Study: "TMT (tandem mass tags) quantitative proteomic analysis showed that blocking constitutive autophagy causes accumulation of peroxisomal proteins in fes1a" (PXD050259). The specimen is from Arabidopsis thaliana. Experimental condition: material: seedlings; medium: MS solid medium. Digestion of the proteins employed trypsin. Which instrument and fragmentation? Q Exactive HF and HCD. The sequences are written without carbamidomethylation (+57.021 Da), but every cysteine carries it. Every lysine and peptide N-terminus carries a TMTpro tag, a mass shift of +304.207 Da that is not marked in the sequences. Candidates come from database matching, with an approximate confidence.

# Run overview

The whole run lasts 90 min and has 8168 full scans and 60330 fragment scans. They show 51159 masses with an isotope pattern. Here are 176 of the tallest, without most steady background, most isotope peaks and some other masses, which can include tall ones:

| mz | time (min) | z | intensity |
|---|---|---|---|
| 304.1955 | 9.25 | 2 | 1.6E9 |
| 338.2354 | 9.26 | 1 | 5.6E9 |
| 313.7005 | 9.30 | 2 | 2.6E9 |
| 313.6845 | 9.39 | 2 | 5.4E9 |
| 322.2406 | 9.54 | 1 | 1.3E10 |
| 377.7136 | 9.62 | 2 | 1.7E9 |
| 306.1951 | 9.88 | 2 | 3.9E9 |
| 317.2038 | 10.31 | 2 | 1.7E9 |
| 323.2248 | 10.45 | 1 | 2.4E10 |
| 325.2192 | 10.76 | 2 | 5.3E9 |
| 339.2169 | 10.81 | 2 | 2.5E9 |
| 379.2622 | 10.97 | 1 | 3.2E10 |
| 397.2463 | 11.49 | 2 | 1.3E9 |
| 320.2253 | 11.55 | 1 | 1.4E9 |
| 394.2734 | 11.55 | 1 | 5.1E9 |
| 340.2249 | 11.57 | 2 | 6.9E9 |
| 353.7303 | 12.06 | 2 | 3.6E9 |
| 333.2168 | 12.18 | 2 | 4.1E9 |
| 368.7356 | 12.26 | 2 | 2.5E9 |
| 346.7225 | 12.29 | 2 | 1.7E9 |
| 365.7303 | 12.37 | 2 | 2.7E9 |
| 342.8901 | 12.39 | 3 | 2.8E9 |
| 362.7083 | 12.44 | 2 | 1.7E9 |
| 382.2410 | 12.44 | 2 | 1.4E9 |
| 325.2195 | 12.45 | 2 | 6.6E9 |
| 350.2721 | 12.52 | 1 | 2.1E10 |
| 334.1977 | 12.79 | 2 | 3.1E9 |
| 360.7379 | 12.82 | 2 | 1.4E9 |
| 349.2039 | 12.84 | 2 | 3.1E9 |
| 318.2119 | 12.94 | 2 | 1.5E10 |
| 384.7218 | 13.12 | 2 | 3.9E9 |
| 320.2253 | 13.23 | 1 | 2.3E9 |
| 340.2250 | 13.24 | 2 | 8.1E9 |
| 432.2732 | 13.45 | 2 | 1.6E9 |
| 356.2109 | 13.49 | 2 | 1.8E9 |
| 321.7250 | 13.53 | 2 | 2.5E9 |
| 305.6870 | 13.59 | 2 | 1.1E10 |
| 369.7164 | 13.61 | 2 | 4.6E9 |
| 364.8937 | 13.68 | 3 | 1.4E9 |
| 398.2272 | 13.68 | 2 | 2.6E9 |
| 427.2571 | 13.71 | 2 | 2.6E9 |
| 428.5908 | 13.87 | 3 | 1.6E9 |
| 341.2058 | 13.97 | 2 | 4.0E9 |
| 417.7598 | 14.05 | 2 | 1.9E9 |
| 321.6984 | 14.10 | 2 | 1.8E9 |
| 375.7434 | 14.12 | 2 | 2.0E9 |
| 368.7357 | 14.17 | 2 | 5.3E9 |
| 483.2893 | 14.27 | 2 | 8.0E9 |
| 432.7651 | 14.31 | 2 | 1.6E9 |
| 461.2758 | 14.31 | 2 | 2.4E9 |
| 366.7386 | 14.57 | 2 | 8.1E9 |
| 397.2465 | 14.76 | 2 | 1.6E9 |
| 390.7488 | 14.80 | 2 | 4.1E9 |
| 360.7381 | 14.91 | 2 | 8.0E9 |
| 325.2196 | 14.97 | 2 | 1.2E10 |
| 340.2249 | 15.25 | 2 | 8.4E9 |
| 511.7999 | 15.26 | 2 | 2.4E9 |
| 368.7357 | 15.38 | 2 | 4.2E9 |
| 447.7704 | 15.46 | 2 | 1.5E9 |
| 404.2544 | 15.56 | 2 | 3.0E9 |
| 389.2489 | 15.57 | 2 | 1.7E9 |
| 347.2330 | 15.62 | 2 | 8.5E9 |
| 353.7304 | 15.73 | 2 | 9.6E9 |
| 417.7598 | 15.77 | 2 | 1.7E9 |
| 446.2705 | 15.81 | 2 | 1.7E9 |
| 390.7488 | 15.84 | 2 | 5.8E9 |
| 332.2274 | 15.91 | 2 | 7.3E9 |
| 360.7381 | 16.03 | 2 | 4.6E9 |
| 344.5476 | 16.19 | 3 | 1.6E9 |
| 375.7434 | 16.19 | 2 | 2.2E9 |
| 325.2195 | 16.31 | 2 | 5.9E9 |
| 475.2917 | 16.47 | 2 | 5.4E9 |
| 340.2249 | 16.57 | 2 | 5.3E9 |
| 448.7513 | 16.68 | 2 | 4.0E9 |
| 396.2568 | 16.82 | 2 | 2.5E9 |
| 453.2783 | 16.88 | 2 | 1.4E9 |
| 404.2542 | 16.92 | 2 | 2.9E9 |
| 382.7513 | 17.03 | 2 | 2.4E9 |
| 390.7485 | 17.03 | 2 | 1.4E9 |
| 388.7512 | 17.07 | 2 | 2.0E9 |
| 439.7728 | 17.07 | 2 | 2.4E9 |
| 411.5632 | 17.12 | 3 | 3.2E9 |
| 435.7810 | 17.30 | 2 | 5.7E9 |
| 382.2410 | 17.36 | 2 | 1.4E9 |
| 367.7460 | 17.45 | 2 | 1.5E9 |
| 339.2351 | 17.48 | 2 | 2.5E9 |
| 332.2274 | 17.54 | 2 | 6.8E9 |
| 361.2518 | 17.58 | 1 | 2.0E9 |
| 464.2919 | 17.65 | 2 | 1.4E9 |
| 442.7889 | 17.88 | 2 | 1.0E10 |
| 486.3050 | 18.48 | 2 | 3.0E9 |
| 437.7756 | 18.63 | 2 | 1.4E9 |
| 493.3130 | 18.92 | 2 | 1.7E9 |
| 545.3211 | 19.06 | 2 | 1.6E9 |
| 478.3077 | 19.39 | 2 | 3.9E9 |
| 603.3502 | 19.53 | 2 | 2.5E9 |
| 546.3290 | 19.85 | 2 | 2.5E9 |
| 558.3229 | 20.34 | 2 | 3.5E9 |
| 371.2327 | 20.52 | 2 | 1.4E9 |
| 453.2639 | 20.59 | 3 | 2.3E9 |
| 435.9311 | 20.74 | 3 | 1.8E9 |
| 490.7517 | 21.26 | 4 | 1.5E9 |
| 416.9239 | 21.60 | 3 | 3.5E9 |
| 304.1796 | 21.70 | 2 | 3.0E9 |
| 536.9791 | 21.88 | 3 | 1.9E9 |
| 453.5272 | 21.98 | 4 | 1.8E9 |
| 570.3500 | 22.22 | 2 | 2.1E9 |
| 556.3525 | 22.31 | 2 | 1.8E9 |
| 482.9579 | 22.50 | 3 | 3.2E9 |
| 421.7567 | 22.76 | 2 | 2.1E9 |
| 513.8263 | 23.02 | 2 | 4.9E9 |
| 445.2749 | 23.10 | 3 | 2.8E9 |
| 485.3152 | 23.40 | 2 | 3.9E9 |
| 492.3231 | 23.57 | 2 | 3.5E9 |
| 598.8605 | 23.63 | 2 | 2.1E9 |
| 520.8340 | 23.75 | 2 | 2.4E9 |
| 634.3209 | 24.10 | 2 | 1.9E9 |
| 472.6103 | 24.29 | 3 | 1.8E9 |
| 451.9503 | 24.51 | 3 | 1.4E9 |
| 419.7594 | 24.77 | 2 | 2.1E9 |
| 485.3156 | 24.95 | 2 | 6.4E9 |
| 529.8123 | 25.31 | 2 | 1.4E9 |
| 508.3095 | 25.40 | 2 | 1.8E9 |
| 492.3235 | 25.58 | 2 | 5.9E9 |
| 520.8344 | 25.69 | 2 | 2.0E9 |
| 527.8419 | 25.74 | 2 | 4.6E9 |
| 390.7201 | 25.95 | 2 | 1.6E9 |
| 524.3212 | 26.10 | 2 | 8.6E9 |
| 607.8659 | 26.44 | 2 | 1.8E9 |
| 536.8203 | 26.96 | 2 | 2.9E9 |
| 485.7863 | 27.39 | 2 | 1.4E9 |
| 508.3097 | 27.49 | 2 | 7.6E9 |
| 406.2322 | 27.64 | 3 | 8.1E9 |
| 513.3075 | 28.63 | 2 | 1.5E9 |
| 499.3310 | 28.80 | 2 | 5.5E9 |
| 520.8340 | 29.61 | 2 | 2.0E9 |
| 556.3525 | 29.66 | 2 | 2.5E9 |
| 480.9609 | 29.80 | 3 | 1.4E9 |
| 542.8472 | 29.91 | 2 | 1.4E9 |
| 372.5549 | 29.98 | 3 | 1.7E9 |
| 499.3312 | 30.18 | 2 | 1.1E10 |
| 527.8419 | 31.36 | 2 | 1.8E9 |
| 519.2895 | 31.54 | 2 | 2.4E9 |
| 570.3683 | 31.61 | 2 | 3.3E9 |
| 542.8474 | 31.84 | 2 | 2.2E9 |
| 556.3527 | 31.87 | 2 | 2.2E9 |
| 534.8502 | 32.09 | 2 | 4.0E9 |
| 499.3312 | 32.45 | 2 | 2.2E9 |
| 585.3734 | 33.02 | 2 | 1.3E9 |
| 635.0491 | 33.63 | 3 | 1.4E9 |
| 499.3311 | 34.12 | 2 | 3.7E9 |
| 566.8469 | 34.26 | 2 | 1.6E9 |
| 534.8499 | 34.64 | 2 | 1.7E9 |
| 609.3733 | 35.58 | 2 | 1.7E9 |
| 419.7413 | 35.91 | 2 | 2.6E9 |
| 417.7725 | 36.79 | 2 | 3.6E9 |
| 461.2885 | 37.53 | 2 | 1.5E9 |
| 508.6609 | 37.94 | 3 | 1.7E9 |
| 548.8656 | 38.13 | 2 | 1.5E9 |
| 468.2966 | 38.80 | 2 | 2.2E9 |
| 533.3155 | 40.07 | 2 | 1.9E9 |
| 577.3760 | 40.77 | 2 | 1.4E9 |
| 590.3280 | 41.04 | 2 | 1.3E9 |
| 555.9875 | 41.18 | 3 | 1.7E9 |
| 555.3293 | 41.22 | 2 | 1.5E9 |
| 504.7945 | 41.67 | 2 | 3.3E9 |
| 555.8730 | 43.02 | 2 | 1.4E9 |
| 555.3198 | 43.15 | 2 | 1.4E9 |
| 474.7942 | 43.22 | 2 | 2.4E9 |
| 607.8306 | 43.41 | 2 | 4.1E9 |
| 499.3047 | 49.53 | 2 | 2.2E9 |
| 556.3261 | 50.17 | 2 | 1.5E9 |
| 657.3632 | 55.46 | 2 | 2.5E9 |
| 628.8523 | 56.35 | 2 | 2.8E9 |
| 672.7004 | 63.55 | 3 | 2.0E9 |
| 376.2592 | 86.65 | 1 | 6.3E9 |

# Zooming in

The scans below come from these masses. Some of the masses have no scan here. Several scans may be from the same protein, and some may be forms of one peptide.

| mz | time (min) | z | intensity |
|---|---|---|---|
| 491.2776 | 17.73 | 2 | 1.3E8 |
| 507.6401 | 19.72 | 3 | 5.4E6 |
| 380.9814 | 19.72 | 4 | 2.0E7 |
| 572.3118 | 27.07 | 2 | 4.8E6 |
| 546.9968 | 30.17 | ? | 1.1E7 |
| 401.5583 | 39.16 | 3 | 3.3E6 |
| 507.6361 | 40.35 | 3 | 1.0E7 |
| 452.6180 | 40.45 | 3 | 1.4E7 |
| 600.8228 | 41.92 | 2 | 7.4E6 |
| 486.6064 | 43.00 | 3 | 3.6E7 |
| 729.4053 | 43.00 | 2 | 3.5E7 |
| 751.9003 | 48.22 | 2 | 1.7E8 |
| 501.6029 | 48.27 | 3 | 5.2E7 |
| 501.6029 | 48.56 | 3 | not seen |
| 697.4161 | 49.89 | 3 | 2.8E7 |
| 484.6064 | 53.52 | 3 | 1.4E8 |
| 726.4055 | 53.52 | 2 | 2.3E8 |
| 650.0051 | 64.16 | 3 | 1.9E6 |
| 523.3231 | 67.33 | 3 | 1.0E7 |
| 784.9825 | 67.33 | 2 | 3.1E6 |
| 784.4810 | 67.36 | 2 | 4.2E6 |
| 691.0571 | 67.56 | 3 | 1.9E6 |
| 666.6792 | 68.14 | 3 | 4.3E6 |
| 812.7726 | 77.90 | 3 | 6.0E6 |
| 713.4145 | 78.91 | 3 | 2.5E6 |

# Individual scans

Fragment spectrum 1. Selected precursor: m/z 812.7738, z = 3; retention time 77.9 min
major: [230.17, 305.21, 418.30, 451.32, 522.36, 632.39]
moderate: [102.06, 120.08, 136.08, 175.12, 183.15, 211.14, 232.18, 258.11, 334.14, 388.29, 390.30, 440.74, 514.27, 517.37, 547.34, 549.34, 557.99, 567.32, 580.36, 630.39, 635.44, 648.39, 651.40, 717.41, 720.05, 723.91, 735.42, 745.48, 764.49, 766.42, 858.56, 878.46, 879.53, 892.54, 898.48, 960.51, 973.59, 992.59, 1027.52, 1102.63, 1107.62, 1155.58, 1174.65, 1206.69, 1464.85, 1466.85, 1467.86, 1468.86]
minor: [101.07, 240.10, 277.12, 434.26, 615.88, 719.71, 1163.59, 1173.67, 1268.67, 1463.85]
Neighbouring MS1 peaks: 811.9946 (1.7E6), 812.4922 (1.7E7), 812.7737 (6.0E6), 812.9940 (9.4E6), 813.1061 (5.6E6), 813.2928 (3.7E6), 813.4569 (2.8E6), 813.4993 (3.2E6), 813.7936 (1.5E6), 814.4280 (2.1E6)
Annotated peaks: 451.32 is y1 | 522.36 is y2 | 635.44 is y3 | 764.49 is y4 | 892.54 is y6 | 434.26 is b1 | 547.34 is b2 | 648.39 is b3 | 735.42 is b4 | 898.48 is b5 | 1027.52 is b6 | 1155.58 is b7 | 1268.67 is b8 | 717.41 is b4-H2O | 240.10 is internal EGA-H2O | 258.11 is internal EGA | 334.14 is internal FEG | 101.07 is imm(Q) | 102.06 is imm(E) | 120.08 is imm(F) | 136.08 is imm(Y) | 305.21 is tag ion
Proposed sequence: ELTSYEQIFEGAELAK (confidence 99%)
From: Vacuolar protein sorting-associated protein 53 A (VPS53, Q0WQF4)
Looks chimeric with: LVDLLDEAK, 2+, precursor 812.49. Ions: 517.37 is b2 | 632.39 is b3 | 651.40 is y3 | 745.48 is b4 | 766.42 is y4 | 858.56 is b5 | 973.59 is b6 | 992.59 is y6 | 1102.63 is b7 | 1107.62 is y7 | 1173.67 is b8 | 1206.69 is y8

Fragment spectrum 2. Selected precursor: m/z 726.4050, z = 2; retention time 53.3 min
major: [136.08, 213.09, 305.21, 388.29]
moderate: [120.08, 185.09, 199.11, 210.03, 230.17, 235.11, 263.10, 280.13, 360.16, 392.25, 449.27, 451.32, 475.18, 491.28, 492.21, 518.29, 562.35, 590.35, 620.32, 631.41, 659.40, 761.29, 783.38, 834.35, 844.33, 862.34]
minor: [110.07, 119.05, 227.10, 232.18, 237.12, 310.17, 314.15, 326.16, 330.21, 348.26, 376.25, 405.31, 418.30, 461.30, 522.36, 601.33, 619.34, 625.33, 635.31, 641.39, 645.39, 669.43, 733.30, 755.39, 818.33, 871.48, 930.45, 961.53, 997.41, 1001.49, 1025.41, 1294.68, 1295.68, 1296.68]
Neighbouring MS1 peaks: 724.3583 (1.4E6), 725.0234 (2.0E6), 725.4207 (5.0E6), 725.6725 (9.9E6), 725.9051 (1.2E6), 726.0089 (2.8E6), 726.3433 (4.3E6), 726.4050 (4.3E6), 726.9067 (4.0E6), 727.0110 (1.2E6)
Annotated peaks: 451.32 is y1 | 522.36 is y2 | 669.43 is y3 | 961.53 is y5 | 376.25 is b1 | 491.28 is b2 | 620.32 is b3 | 783.38 is b4 | 930.45 is b5 | 1001.49 is b6 | 348.26 is a1 | 755.39 is a4 | 120.08 is imm(F) | 136.08 is imm(Y) | 305.21 is tag ion
Proposed sequence: ADEYFAK (confidence 99%)
From: Large ribosomal subunit protein uL15c (RPL15, P25873)

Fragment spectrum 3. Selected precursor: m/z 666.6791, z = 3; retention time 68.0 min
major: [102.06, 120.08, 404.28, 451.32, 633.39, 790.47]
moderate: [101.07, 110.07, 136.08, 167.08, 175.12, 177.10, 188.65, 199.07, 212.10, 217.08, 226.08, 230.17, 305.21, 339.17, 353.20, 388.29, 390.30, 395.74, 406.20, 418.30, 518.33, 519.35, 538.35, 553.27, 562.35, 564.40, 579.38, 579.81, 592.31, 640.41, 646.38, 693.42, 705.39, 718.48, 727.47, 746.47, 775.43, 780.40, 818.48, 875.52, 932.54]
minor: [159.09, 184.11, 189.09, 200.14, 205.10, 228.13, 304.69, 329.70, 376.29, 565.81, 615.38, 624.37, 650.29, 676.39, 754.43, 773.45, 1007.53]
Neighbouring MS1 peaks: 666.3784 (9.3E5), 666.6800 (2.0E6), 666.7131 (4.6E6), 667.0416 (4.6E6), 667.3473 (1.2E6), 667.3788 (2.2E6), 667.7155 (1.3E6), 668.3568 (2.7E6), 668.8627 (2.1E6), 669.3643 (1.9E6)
Annotated peaks: 175.12 is y1 | 406.20 is y4 | 553.27 is y5 | 780.40 is y7 | 1007.53 is y9 | 404.28 is b1 | 518.33 is b2 | 646.38 is b3 | 775.43 is b4 | 650.29 is y6-NH3 | 376.29 is a1 | 101.07 is imm(Q) | 102.06 is imm(E) | 120.08 is imm(F) | 305.21 is tag ion
Proposed sequence: VNQESENLLNFGSSR (confidence 99%)
From: DUF7794 domain-containing protein (C24_LOCUS13725, A0A5S9XF67)

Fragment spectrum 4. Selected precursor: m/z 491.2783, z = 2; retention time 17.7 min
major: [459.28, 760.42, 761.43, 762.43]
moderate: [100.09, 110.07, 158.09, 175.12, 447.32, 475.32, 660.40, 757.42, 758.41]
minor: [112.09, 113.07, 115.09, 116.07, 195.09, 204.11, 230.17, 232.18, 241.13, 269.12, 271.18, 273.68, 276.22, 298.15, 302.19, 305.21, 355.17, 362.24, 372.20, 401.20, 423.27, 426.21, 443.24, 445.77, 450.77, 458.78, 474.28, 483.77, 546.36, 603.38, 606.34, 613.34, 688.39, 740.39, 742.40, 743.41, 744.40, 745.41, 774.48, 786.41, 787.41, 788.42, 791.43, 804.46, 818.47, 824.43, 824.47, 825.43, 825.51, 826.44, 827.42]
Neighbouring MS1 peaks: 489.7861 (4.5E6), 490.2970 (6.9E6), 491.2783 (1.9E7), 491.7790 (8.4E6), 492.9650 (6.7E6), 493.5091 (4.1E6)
Annotated peaks: 175.12 is y1 | 362.24 is b1 | 475.32 is b2 | 546.36 is b3 | 603.38 is b4 | 660.40 is b5 | 158.09 is y1-NH3 | 372.20 is y4-CH4SO | 443.24 is y5-CH4SO | 447.32 is a2 | 459.28 is precursor-CH4SO^2 | 112.09 is imm(R-NH3) | 305.21 is tag ion
Proposed sequence: GIAGGM(ox)R (confidence 99%)
From: Large ribosomal subunit protein uL15c (RPL15, P25873)

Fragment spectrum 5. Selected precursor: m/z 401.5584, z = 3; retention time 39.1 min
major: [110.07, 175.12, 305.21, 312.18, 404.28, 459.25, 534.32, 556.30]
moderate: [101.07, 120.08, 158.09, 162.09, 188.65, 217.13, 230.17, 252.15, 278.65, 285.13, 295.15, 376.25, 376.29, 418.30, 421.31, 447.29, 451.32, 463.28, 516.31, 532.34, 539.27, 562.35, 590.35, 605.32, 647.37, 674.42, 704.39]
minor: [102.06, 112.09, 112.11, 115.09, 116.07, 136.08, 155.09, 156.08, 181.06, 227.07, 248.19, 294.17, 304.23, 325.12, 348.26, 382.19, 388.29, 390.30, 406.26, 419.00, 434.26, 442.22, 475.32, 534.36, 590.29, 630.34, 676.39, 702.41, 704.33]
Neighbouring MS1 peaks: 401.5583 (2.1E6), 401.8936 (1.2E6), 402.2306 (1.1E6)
Annotated peaks: 175.12 is y1 | 312.18 is y2 | 459.25 is y3 | 556.30 is y4 | 278.65 is y4^2 | 404.28 is b1 | 532.34 is b2 | 647.37 is b3 | 158.09 is y1-NH3 | 294.17 is y2-H2O | 295.15 is y2-NH3 | 442.22 is y3-NH3 | 539.27 is y4-NH3 | 630.34 is b3-NH3 | 376.29 is a1 | 285.13 is internal FH | 382.19 is internal PFH | 101.07 is imm(Q) | 110.07 is imm(H) | 112.09 is imm(R-NH3) | 120.08 is imm(F) | 305.21 is tag ion
Proposed sequence: VQDPFHR (confidence 99%)
From: F15K9.15 protein (F15K9.15, Q9ZVS6)

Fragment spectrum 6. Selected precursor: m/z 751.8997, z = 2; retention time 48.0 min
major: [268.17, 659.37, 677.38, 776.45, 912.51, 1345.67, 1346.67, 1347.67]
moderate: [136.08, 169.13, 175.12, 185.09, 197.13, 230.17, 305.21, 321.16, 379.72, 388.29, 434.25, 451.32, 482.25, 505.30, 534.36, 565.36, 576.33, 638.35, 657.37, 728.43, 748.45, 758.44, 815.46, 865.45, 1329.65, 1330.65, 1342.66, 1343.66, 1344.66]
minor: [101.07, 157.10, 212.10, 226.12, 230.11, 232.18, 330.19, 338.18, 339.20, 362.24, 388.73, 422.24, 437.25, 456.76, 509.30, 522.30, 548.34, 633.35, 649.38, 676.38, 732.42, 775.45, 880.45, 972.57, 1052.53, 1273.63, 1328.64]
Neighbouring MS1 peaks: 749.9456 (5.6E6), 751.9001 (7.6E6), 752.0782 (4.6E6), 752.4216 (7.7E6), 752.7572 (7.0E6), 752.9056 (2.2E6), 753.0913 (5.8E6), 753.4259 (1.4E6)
Annotated peaks: 175.12 is y1 | 338.18 is y2 | 522.30 is y4 | 865.45 is y8 | 362.24 is b1 | 509.30 is b2 | 638.35 is b3 | 880.45 is b6 | 1052.53 is b8 | 321.16 is y2-NH3 | 101.07 is imm(Q) | 136.08 is imm(Y) | 305.21 is tag ion
Proposed sequence: GFEGGQTALYR (confidence 90%)
From: Large ribosomal subunit protein uL15c (RPL15, P25873)

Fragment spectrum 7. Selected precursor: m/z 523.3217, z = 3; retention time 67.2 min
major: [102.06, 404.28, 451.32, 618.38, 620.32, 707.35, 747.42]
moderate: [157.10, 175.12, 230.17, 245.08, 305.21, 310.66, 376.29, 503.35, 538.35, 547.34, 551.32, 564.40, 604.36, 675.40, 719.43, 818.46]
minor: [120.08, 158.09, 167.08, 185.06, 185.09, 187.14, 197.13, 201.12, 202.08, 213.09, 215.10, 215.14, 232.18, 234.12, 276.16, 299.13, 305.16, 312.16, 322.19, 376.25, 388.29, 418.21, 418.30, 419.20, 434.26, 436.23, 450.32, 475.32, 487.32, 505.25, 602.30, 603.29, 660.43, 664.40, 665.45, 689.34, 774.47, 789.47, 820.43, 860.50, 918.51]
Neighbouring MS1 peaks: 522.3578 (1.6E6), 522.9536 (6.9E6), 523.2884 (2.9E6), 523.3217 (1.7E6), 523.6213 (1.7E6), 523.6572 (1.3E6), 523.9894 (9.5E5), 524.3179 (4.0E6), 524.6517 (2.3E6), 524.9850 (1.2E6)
Annotated peaks: 451.32 is y1 | 564.40 is y2 | 665.45 is y3 | 475.32 is b2 | 604.36 is b3 | 675.40 is b4 | 774.47 is b5 | 102.06 is imm(E) | 305.21 is tag ion
Proposed sequence: GLEAVETLK (confidence 90%)
From: (+)-neomenthol dehydrogenase (SDR1, Q9M2E2) (or a close relative)
Looks chimeric with: VVDELSPSNFR, 3+, precursor 522.95. Ions: 175.12 is y1 | 322.19 is y2 | 436.23 is y3 | 503.35 is b2 | 618.38 is b3 | 620.32 is y5 | 707.35 is y6 | 747.42 is b4 | 820.43 is y7 | 860.50 is b5

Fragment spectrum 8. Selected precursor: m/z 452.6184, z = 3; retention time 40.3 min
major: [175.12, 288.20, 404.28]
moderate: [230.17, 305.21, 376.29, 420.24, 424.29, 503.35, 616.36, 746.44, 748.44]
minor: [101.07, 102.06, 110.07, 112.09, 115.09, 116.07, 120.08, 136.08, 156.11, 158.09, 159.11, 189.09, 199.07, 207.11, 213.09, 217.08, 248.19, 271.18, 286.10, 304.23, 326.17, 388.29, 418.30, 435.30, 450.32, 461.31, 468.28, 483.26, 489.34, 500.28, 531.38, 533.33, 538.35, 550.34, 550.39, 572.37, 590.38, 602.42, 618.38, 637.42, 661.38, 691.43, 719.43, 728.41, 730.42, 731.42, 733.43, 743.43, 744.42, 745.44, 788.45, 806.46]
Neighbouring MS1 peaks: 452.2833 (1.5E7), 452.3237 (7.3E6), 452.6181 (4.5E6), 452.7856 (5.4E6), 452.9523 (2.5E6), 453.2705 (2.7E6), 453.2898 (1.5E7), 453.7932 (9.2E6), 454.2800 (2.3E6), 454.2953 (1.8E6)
Annotated peaks: 550.39 is y2 | 637.42 is y3 | 404.28 is b1 | 503.35 is b2 | 590.38 is b3 | 719.43 is b4 | 806.46 is b5 | 468.28 is y6-NH3^2 | 572.37 is b3-H2O | 788.45 is b5-H2O | 376.29 is a1 | 691.43 is a4 | 102.06 is imm(E) | 305.21 is tag ion
Proposed sequence: VVSESVK (confidence 65%)
From: Arginase 2, chloroplastic/mitochondrial (ARGAH2, Q9ZPF5), if the peptide is right

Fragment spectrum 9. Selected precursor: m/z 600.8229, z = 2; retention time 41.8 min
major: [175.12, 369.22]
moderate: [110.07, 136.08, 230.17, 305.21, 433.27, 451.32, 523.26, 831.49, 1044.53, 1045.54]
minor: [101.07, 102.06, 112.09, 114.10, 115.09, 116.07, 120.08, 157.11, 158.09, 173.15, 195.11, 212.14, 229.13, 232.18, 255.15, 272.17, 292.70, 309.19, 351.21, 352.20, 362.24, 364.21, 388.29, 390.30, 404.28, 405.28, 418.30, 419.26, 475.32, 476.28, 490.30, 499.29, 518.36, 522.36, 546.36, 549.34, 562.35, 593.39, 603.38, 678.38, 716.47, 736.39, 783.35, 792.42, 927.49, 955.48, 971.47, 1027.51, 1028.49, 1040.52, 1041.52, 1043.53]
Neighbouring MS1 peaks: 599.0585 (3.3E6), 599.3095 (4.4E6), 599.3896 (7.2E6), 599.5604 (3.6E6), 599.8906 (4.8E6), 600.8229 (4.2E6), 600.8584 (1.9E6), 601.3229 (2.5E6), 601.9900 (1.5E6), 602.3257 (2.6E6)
Annotated peaks: 175.12 is y1 | 523.26 is y5 | 783.35 is y7 | 418.30 is b1 | 549.34 is b2 | 678.38 is b3 | 792.42 is b5 | 955.48 is b6 | 157.11 is y1-H2O | 158.09 is y1-NH3 | 229.13 is y2-NH3 | 390.30 is a1 | 927.49 is a6 | 102.06 is imm(E) | 112.09 is imm(R-NH3) | 136.08 is imm(Y) | 305.21 is tag ion
Proposed sequence: IMEGGYAR (confidence 99%)
From: Arginase 2, chloroplastic/mitochondrial (ARGAH2, Q9ZPF5) (or a close relative)
Looks chimeric with: QIGIDPPR, 2+, precursor 600.36. Ions: 272.17 is y2 | 369.22 is y3 | 546.36 is b2 | 603.38 is b3 | 716.47 is b4 | 831.49 is b5

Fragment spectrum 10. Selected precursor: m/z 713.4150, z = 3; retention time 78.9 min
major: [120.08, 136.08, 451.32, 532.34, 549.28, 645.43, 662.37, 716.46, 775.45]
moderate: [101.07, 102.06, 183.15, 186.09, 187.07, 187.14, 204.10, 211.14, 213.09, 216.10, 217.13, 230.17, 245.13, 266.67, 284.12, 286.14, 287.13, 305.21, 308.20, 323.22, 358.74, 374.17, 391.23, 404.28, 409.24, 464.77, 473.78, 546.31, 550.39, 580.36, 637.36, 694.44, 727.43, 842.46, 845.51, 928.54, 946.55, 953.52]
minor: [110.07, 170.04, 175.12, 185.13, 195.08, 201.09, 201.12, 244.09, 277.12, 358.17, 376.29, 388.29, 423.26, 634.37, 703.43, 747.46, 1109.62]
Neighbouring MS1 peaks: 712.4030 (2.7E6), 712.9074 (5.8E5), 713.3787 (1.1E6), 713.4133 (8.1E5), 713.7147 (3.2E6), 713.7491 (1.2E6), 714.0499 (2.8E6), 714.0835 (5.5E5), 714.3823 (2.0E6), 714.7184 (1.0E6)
Annotated peaks: 451.32 is y1 | 580.36 is y2 | 727.43 is y3 | 842.46 is y4 | 549.28 is b2 | 662.37 is b3 | 775.45 is b4 | 634.37 is a3 | 747.46 is a4 | 308.20 is internal LPP | 409.24 is internal PPIT | 637.36 is internal PPITLD | 102.06 is imm(E) | 120.08 is imm(F) | 305.21 is tag ion
Proposed sequence: EDILPPITLDFEK (confidence 95%)
From: Probable E3 ubiquitin-protein ligase LOG2 (LOG2, Q9S752)

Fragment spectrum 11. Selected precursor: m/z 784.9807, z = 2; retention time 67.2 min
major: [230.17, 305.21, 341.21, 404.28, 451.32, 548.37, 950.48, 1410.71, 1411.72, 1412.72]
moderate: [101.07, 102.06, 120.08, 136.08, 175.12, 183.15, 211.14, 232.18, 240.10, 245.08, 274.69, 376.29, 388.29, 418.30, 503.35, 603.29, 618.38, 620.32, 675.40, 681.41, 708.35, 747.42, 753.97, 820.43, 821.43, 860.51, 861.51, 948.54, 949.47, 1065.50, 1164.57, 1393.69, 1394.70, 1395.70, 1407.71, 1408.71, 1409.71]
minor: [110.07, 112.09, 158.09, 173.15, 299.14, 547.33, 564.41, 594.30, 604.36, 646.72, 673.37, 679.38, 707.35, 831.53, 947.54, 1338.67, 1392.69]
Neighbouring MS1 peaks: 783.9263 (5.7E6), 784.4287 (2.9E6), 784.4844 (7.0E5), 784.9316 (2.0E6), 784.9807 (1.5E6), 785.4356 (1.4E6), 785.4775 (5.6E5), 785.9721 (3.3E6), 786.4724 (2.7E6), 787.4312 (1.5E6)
Annotated peaks: 451.32 is y1 | 564.41 is y2 | 547.33 is y7^2 | 604.36 is b3 | 675.40 is b4 | 102.06 is imm(E) | 305.21 is tag ion
Proposed sequence: GLEAVETLK at M+1 (confidence 45%)
From: (+)-neomenthol dehydrogenase (SDR1, Q9M2E2) (or a close relative), if the peptide is right

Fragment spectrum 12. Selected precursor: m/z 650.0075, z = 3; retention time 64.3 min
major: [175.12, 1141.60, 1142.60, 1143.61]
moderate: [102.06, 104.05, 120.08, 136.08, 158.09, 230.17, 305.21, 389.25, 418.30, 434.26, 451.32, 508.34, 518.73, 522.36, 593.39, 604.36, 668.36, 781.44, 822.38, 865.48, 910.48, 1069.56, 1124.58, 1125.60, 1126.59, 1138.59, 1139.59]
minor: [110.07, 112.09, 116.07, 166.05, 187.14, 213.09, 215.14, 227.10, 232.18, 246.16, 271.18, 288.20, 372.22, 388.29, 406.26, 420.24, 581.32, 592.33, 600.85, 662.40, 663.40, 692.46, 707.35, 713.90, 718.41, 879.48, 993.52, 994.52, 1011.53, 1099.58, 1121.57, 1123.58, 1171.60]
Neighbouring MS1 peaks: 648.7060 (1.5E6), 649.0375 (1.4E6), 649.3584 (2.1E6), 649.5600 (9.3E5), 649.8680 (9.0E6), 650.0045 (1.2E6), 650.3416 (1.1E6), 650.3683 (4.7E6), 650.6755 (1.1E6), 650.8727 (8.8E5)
Annotated peaks: 451.32 is y1 | 522.36 is y2 | 593.39 is y3 | 692.46 is y4 | 420.24 is b1 | 592.33 is b3 | 707.35 is b4 | 822.38 is b5 | 104.05 is imm(M) | 305.21 is tag ion
Proposed sequence: DTADDMTAMVAAK (confidence 90%)
From: Arginase 2, chloroplastic/mitochondrial (ARGAH2, Q9ZPF5)

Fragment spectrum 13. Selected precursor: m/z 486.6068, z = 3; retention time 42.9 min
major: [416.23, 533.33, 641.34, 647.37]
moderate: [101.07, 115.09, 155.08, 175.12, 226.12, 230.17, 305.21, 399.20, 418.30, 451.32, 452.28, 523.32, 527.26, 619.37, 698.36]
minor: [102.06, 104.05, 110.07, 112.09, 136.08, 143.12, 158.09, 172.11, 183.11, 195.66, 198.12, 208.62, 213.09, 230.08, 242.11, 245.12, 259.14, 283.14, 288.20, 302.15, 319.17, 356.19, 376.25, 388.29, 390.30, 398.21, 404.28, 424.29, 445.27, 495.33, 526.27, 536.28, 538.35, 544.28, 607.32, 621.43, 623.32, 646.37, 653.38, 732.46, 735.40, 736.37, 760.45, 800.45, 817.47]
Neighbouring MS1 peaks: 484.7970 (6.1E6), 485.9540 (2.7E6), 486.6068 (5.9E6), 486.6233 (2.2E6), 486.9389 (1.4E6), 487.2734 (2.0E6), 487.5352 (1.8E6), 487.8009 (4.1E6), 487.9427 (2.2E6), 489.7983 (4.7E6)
Annotated peaks: 175.12 is y1 | 319.17 is y3 | 416.23 is y4 | 208.62 is y4^2 | 544.28 is y5 | 641.34 is y6 | 698.36 is y7 | 418.30 is b1 | 533.33 is b2 | 647.37 is b3 | 760.45 is b4 | 817.47 is b5 | 158.09 is y1-NH3 | 245.12 is y2-NH3 | 302.15 is y3-NH3 | 398.21 is y4-H2O | 399.20 is y4-NH3 | 526.27 is y5-H2O | 527.26 is y5-NH3 | 800.45 is b5-NH3 | 390.30 is a1 | 619.37 is a3 | 732.46 is a4 | 155.08 is internal GP | 198.12 is internal PQ-CO | 226.12 is internal PQ | 230.08 is internal DN | 242.11 is internal PGS | 283.14 is internal GPQ | 101.07 is imm(Q) | 112.09 is imm(R-NH3) | 305.21 is tag ion
Proposed sequence: LDNLGPQPGSR (confidence 99%)
From: Large ribosomal subunit protein uL15c (RPL15, P25873)

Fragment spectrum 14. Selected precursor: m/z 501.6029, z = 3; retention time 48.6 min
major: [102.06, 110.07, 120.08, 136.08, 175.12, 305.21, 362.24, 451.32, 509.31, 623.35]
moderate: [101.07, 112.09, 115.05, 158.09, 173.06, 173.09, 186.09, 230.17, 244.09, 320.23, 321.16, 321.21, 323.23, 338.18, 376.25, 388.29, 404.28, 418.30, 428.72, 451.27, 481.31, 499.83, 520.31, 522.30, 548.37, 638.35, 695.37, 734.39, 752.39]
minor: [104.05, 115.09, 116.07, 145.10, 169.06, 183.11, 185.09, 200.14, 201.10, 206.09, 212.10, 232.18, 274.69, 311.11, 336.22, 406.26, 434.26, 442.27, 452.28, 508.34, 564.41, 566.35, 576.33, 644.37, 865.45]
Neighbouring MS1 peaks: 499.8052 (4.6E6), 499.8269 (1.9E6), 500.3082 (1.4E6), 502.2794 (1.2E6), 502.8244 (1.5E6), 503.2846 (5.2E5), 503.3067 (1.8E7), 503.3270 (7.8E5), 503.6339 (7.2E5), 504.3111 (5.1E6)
Same neutral mass as scan 6, in a different charge state. The peaks in common include that scan's b1, b2, b3, y1, y2, y4 and y8.
Annotated peaks: 175.12 is y1 | 338.18 is y2 | 451.27 is y3 | 522.30 is y4 | 623.35 is y5 | 865.45 is y8 | 362.24 is b1 | 509.31 is b2 | 638.35 is b3 | 695.37 is b4 | 752.39 is b5 | 158.09 is y1-NH3 | 321.16 is y2-NH3 | 481.31 is a2 | 115.05 is internal GG | 145.10 is internal TA-CO | 173.09 is internal TA | 186.09 is internal GQ | 244.09 is internal EGG | 101.07 is imm(Q) | 102.06 is imm(E) | 112.09 is imm(R-NH3) | 120.08 is imm(F) | 136.08 is imm(Y) | 305.21 is tag ion
Proposed sequence: GFEGGQTALYR (confidence 99%)
From: Large ribosomal subunit protein uL15c (RPL15, P25873)

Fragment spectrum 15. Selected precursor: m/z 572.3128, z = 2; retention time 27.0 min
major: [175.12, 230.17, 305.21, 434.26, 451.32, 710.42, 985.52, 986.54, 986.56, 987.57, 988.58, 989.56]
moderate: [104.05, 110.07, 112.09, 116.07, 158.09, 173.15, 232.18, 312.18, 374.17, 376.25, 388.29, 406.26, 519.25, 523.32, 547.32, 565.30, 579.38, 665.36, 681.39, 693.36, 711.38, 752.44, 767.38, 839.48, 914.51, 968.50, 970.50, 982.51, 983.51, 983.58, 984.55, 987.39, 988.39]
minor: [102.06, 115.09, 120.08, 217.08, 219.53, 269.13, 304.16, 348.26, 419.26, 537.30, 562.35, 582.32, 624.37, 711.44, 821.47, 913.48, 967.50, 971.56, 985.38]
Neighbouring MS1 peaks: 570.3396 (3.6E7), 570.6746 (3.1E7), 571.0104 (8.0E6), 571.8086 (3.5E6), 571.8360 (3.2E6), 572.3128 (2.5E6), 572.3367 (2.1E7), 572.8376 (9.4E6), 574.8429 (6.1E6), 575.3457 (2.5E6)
Annotated peaks: 175.12 is y1 | 304.16 is y2 | 519.25 is y5 | 376.25 is b1 | 523.32 is b2 | 624.37 is b3 | 681.39 is b4 | 968.50 is b7 | 158.09 is y1-NH3 | 374.17 is y3-NH3 | 348.26 is a1 | 102.06 is imm(E) | 112.09 is imm(R-NH3) | 120.08 is imm(F) | 305.21 is tag ion
Proposed sequence: AFTGASER at M+1 (confidence 99%)
From: SNW/SKI-interacting protein (SKIP, O80653)

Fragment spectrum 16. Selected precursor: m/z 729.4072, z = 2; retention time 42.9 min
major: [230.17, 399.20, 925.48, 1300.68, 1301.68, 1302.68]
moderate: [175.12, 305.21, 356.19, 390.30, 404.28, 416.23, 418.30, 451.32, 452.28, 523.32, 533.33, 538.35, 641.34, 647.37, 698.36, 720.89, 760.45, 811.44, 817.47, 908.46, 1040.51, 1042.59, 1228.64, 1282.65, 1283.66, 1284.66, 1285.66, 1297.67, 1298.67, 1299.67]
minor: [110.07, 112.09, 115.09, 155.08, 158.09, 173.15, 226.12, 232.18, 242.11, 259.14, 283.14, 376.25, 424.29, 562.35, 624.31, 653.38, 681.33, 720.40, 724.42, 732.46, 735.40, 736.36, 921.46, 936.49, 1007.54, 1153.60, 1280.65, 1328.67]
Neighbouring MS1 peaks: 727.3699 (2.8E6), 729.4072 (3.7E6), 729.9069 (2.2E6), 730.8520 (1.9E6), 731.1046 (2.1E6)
The same neutral mass as scan 13, at another charge and at about the same time. The peaks in common include that scan's b2, b3, b4, b5, y1, y4, y6 and y7.
Annotated peaks: 175.12 is y1 | 416.23 is y4 | 641.34 is y6 | 698.36 is y7 | 811.44 is y8 | 925.48 is y9 | 1040.51 is y10 | 418.30 is b1 | 533.33 is b2 | 647.37 is b3 | 760.45 is b4 | 817.47 is b5 | 1042.59 is b7 | 158.09 is y1-NH3 | 399.20 is y4-NH3 | 624.31 is y6-NH3 | 681.33 is y7-NH3 | 908.46 is y9-NH3 | 390.30 is a1 | 732.46 is a4 | 720.40 is precursor-H2O^2 | 720.89 is precursor-NH3^2 | 242.11 is internal PGS | 283.14 is internal GPQ | 112.09 is imm(R-NH3) | 305.21 is tag ion
Proposed sequence: LDNLGPQPGSR (confidence 99%)
From: Large ribosomal subunit protein uL15c (RPL15, P25873)

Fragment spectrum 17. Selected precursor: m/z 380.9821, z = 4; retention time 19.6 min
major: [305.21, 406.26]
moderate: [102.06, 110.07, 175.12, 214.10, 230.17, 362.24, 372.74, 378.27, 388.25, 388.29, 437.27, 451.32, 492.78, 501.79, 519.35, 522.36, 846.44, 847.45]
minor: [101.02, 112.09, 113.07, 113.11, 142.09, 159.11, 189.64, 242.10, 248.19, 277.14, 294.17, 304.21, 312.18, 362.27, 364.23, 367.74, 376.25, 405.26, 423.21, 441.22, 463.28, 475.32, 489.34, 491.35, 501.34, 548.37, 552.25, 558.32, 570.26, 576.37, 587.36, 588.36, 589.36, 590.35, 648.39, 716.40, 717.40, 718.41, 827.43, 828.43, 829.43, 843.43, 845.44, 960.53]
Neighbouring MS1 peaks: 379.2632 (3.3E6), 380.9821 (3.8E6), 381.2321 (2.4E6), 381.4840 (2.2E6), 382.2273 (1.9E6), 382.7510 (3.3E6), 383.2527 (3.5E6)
Annotated peaks: 451.32 is y1 | 304.21 is y2^2 | 372.74 is y3^2 | 437.27 is y4^2 | 501.79 is y5^2 | 558.32 is y6^2 | 406.26 is b1 | 519.35 is b2 | 648.39 is b3 | 364.23 is y3-NH3^2 | 492.78 is y5-H2O^2 | 501.34 is b2-H2O | 378.27 is a1 | 491.35 is a2 | 294.17 is internal HR | 423.21 is internal EHR | 552.25 is internal EEHR | 102.06 is imm(E) | 110.07 is imm(H) | 112.09 is imm(R-NH3) | 305.21 is tag ion
Proposed sequence: TLEEHRK (confidence 99%)
From: AT5g04600/T32M21_200 (T32M21_200, Q9LZ65)

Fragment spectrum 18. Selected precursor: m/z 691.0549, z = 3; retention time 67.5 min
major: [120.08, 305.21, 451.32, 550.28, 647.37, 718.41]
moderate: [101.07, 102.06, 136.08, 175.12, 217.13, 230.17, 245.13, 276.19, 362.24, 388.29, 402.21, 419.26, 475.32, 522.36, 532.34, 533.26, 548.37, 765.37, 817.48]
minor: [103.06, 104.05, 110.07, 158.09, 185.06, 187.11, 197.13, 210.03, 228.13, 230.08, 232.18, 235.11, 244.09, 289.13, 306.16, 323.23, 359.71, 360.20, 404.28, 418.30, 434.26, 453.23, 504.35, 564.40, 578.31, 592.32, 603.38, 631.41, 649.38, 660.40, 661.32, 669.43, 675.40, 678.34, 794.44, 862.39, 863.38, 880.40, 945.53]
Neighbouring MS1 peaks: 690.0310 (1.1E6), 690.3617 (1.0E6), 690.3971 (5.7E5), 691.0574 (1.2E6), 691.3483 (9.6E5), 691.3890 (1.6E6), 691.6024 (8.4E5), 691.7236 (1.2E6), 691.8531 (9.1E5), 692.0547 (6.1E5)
Annotated peaks: 451.32 is y1 | 522.36 is y2 | 669.43 is y3 | 362.24 is b1 | 475.32 is b2 | 603.38 is b3 | 718.41 is b4 | 817.48 is b5 | 945.53 is b6 | 504.35 is y2-H2O | 101.07 is imm(Q) | 120.08 is imm(F) | 305.21 is tag ion
Proposed sequence: GLQDVQINDNFAK at M+1 (confidence 95%)
From: SNW/SKI-interacting protein (SKIP, O80653)

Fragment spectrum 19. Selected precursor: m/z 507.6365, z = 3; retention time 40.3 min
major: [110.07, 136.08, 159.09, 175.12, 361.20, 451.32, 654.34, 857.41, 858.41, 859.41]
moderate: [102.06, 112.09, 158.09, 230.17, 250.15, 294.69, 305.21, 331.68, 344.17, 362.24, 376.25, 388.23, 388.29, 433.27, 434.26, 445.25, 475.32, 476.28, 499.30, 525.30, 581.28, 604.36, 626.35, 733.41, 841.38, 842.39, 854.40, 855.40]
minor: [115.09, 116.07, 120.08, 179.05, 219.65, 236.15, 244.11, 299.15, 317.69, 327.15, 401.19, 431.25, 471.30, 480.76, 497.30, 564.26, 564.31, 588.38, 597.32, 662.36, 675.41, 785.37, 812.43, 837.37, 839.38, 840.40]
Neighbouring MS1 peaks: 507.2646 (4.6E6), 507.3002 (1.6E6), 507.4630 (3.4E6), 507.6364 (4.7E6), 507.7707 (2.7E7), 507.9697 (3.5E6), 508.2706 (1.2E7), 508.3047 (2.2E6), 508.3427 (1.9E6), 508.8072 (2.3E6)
Annotated peaks: 451.32 is y1 | 588.38 is y2 | 294.69 is y2^2 | 675.41 is y3 | 376.25 is b1 | 475.32 is b2 | 604.36 is b3 | 733.41 is b4 | 102.06 is imm(E) | 110.07 is imm(H) | 305.21 is tag ion
Proposed sequence: AVEELSHK (confidence 90%)
From: Vacuolar protein sorting-associated protein 53 A (VPS53, Q0WQF4)

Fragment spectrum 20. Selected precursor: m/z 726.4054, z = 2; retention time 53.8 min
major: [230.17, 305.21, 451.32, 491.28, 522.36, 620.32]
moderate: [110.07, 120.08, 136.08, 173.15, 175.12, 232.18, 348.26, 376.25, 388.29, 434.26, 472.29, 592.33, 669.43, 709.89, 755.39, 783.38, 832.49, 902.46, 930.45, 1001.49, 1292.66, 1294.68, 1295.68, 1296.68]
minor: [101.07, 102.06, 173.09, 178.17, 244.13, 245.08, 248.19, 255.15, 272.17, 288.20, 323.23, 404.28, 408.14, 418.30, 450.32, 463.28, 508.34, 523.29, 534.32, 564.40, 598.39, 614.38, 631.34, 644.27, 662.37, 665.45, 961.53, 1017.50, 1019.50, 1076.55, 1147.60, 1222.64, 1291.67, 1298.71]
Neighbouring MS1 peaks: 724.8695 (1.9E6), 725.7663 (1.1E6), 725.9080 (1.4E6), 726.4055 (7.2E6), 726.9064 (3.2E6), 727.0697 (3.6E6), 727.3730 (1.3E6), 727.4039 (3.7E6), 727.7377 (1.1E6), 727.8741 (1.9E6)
Same precursor as scan 2. Recurring here: that scan's b3, b4, b5, b6, y1, y2, y3 and y5.
Annotated peaks: 451.32 is y1 | 522.36 is y2 | 669.43 is y3 | 832.49 is y4 | 961.53 is y5 | 1076.55 is y6 | 376.25 is b1 | 491.28 is b2 | 620.32 is b3 | 783.38 is b4 | 930.45 is b5 | 1001.49 is b6 | 348.26 is a1 | 463.28 is a2 | 592.33 is a3 | 755.39 is a4 | 902.46 is a5 | 245.08 is internal DE | 408.14 is internal DEY | 102.06 is imm(E) | 120.08 is imm(F) | 136.08 is imm(Y) | 305.21 is tag ion
Proposed sequence: ADEYFAK (confidence 99%)
From: Large ribosomal subunit protein uL15c (RPL15, P25873)

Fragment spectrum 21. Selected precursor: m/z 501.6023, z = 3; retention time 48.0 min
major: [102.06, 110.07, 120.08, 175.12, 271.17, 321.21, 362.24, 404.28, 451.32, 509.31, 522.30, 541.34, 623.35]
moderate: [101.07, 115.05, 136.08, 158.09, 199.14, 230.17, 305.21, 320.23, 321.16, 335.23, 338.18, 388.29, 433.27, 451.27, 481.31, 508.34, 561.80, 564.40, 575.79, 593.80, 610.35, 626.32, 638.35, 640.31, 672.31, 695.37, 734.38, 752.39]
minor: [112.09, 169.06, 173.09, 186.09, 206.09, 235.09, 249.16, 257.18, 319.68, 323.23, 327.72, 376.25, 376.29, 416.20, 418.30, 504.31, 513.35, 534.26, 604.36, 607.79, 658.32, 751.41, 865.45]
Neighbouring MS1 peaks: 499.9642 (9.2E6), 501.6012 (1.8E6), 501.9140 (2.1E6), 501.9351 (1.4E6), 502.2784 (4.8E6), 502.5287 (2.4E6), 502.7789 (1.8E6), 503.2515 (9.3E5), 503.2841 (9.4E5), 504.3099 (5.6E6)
The same neutral mass as scan 6, at another charge and at about the same time. Recurring here: scan 6's b1, b2, b3, y1, y2, y4 and y8.
Annotated peaks: 175.12 is y1 | 338.18 is y2 | 451.27 is y3 | 522.30 is y4 | 623.35 is y5 | 751.41 is y6 | 865.45 is y8 | 362.24 is b1 | 509.31 is b2 | 638.35 is b3 | 695.37 is b4 | 752.39 is b5 | 158.09 is y1-NH3 | 321.16 is y2-NH3 | 734.38 is b5-H2O | 481.31 is a2 | 610.35 is a3 | 101.07 is imm(Q) | 102.06 is imm(E) | 112.09 is imm(R-NH3) | 120.08 is imm(F) | 136.08 is imm(Y) | 305.21 is tag ion
Proposed sequence: GFEGGQTALYR (confidence 99%)
From: Large ribosomal subunit protein uL15c (RPL15, P25873)

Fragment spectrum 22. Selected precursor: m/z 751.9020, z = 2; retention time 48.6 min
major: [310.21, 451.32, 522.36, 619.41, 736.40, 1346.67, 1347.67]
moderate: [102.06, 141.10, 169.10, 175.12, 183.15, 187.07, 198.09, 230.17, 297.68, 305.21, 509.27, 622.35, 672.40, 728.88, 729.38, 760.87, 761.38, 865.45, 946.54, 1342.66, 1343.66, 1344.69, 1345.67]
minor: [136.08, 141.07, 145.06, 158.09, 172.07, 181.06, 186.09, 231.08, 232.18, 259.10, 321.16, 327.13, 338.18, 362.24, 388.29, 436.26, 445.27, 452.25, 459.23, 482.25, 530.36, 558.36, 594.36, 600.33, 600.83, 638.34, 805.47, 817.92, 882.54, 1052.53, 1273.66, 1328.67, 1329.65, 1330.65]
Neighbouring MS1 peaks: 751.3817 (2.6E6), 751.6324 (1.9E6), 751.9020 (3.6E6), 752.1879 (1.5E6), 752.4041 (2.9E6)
Same neutral mass as scan 14, in a different charge state and at about the same time. Recurring here: scan 14's b1, b3, y1, y2 and y8.
Annotated peaks: 175.12 is y1 | 338.18 is y2 | 865.45 is y8 | 362.24 is b1 | 638.34 is b3 | 1052.53 is b8 | 1328.67 is b10 | 158.09 is y1-NH3 | 321.16 is y2-NH3 | 102.06 is imm(E) | 136.08 is imm(Y) | 305.21 is tag ion
Proposed sequence: GFEGGQTALYR (confidence 90%)
From: Large ribosomal subunit protein uL15c (RPL15, P25873)

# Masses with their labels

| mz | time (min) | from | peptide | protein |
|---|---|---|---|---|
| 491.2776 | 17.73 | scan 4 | GIAGGM(ox)R | RPL15 |
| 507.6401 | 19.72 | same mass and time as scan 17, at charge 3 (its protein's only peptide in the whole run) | TLEEHRK | AT5g04600/T32M21_200 (Q9LZ65) (rests on one peptide) |
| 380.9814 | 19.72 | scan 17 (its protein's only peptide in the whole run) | TLEEHRK | AT5g04600/T32M21_200 (Q9LZ65) (rests on one peptide) |
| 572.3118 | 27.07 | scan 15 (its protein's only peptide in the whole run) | AFTGASER at M+1 | SKIP (rests on one peptide) |
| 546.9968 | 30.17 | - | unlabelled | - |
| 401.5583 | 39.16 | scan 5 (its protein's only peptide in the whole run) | VQDPFHR | F15K9.15 (rests on one peptide) |
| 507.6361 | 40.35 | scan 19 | AVEELSHK | VPS53 |
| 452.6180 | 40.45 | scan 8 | VVSESVK (uncertain) | ARGAH2, if the peptide is right |
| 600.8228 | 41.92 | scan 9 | IMEGGYAR | ARGAH2 (or a close relative) |
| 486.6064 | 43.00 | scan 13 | LDNLGPQPGSR | RPL15 |
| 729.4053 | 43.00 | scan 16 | LDNLGPQPGSR | RPL15 |
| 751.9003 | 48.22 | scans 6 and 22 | GFEGGQTALYR | RPL15 |
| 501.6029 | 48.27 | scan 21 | GFEGGQTALYR | RPL15 |
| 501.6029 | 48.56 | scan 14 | GFEGGQTALYR | RPL15 |
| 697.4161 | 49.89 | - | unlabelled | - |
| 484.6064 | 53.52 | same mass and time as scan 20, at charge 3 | ADEYFAK | RPL15 |
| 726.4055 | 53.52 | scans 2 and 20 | ADEYFAK | RPL15 |
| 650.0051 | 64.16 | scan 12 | DTADDMTAMVAAK | ARGAH2 |
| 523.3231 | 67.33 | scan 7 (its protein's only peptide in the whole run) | GLEAVETLK | SDR1 (or a close relative) (rests on one peptide) |
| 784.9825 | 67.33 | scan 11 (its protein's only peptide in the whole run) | GLEAVETLK at M+1 (only a guess) | SDR1 (or a close relative), if the peptide is right (rests on one peptide) |
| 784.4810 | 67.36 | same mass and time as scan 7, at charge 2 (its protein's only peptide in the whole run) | GLEAVETLK | SDR1 (or a close relative) (rests on one peptide) |
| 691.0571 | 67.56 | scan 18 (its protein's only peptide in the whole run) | GLQDVQINDNFAK at M+1 | SKIP (rests on one peptide) |
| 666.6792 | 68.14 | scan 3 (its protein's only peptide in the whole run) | VNQESENLLNFGSSR | DUF7794 domain-containing protein (A0A5S9XF67) (rests on one peptide) |
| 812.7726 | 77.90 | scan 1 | ELTSYEQIFEGAELAK | VPS53 |
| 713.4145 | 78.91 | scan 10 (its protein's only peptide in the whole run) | EDILPPITLDFEK | LOG2 (rests on one peptide) |

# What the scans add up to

- Scans 1 and 19: 2 peptides of Vacuolar protein sorting-associated protein 53 A (VPS53, Q0WQF4). These scans cover residues 65-72 and 225-240 of its 828 residues.
- Scans 2, 4, 6, 13, 14, 16, 20, 21 and 22: 4 peptides of Large ribosomal subunit protein uL15c (RPL15, P25873). These scans cover residues 83-93, 129-139, 146-152 and 254-260 of its 277 residues.
- Scans 9 and 12: 2 peptides of Arginase 2, chloroplastic/mitochondrial (ARGAH2, Q9ZPF5). These scans cover residues 210-217 and 321-333 of its 344 residues. 1 of the peptides could also come from a close relative. Scan 8 may belong here too.
- Scans 15 and 18: 2 peptides of SNW/SKI-interacting protein (SKIP, O80653). These scans cover residues 285-297 and 530-537 of its 613 residues.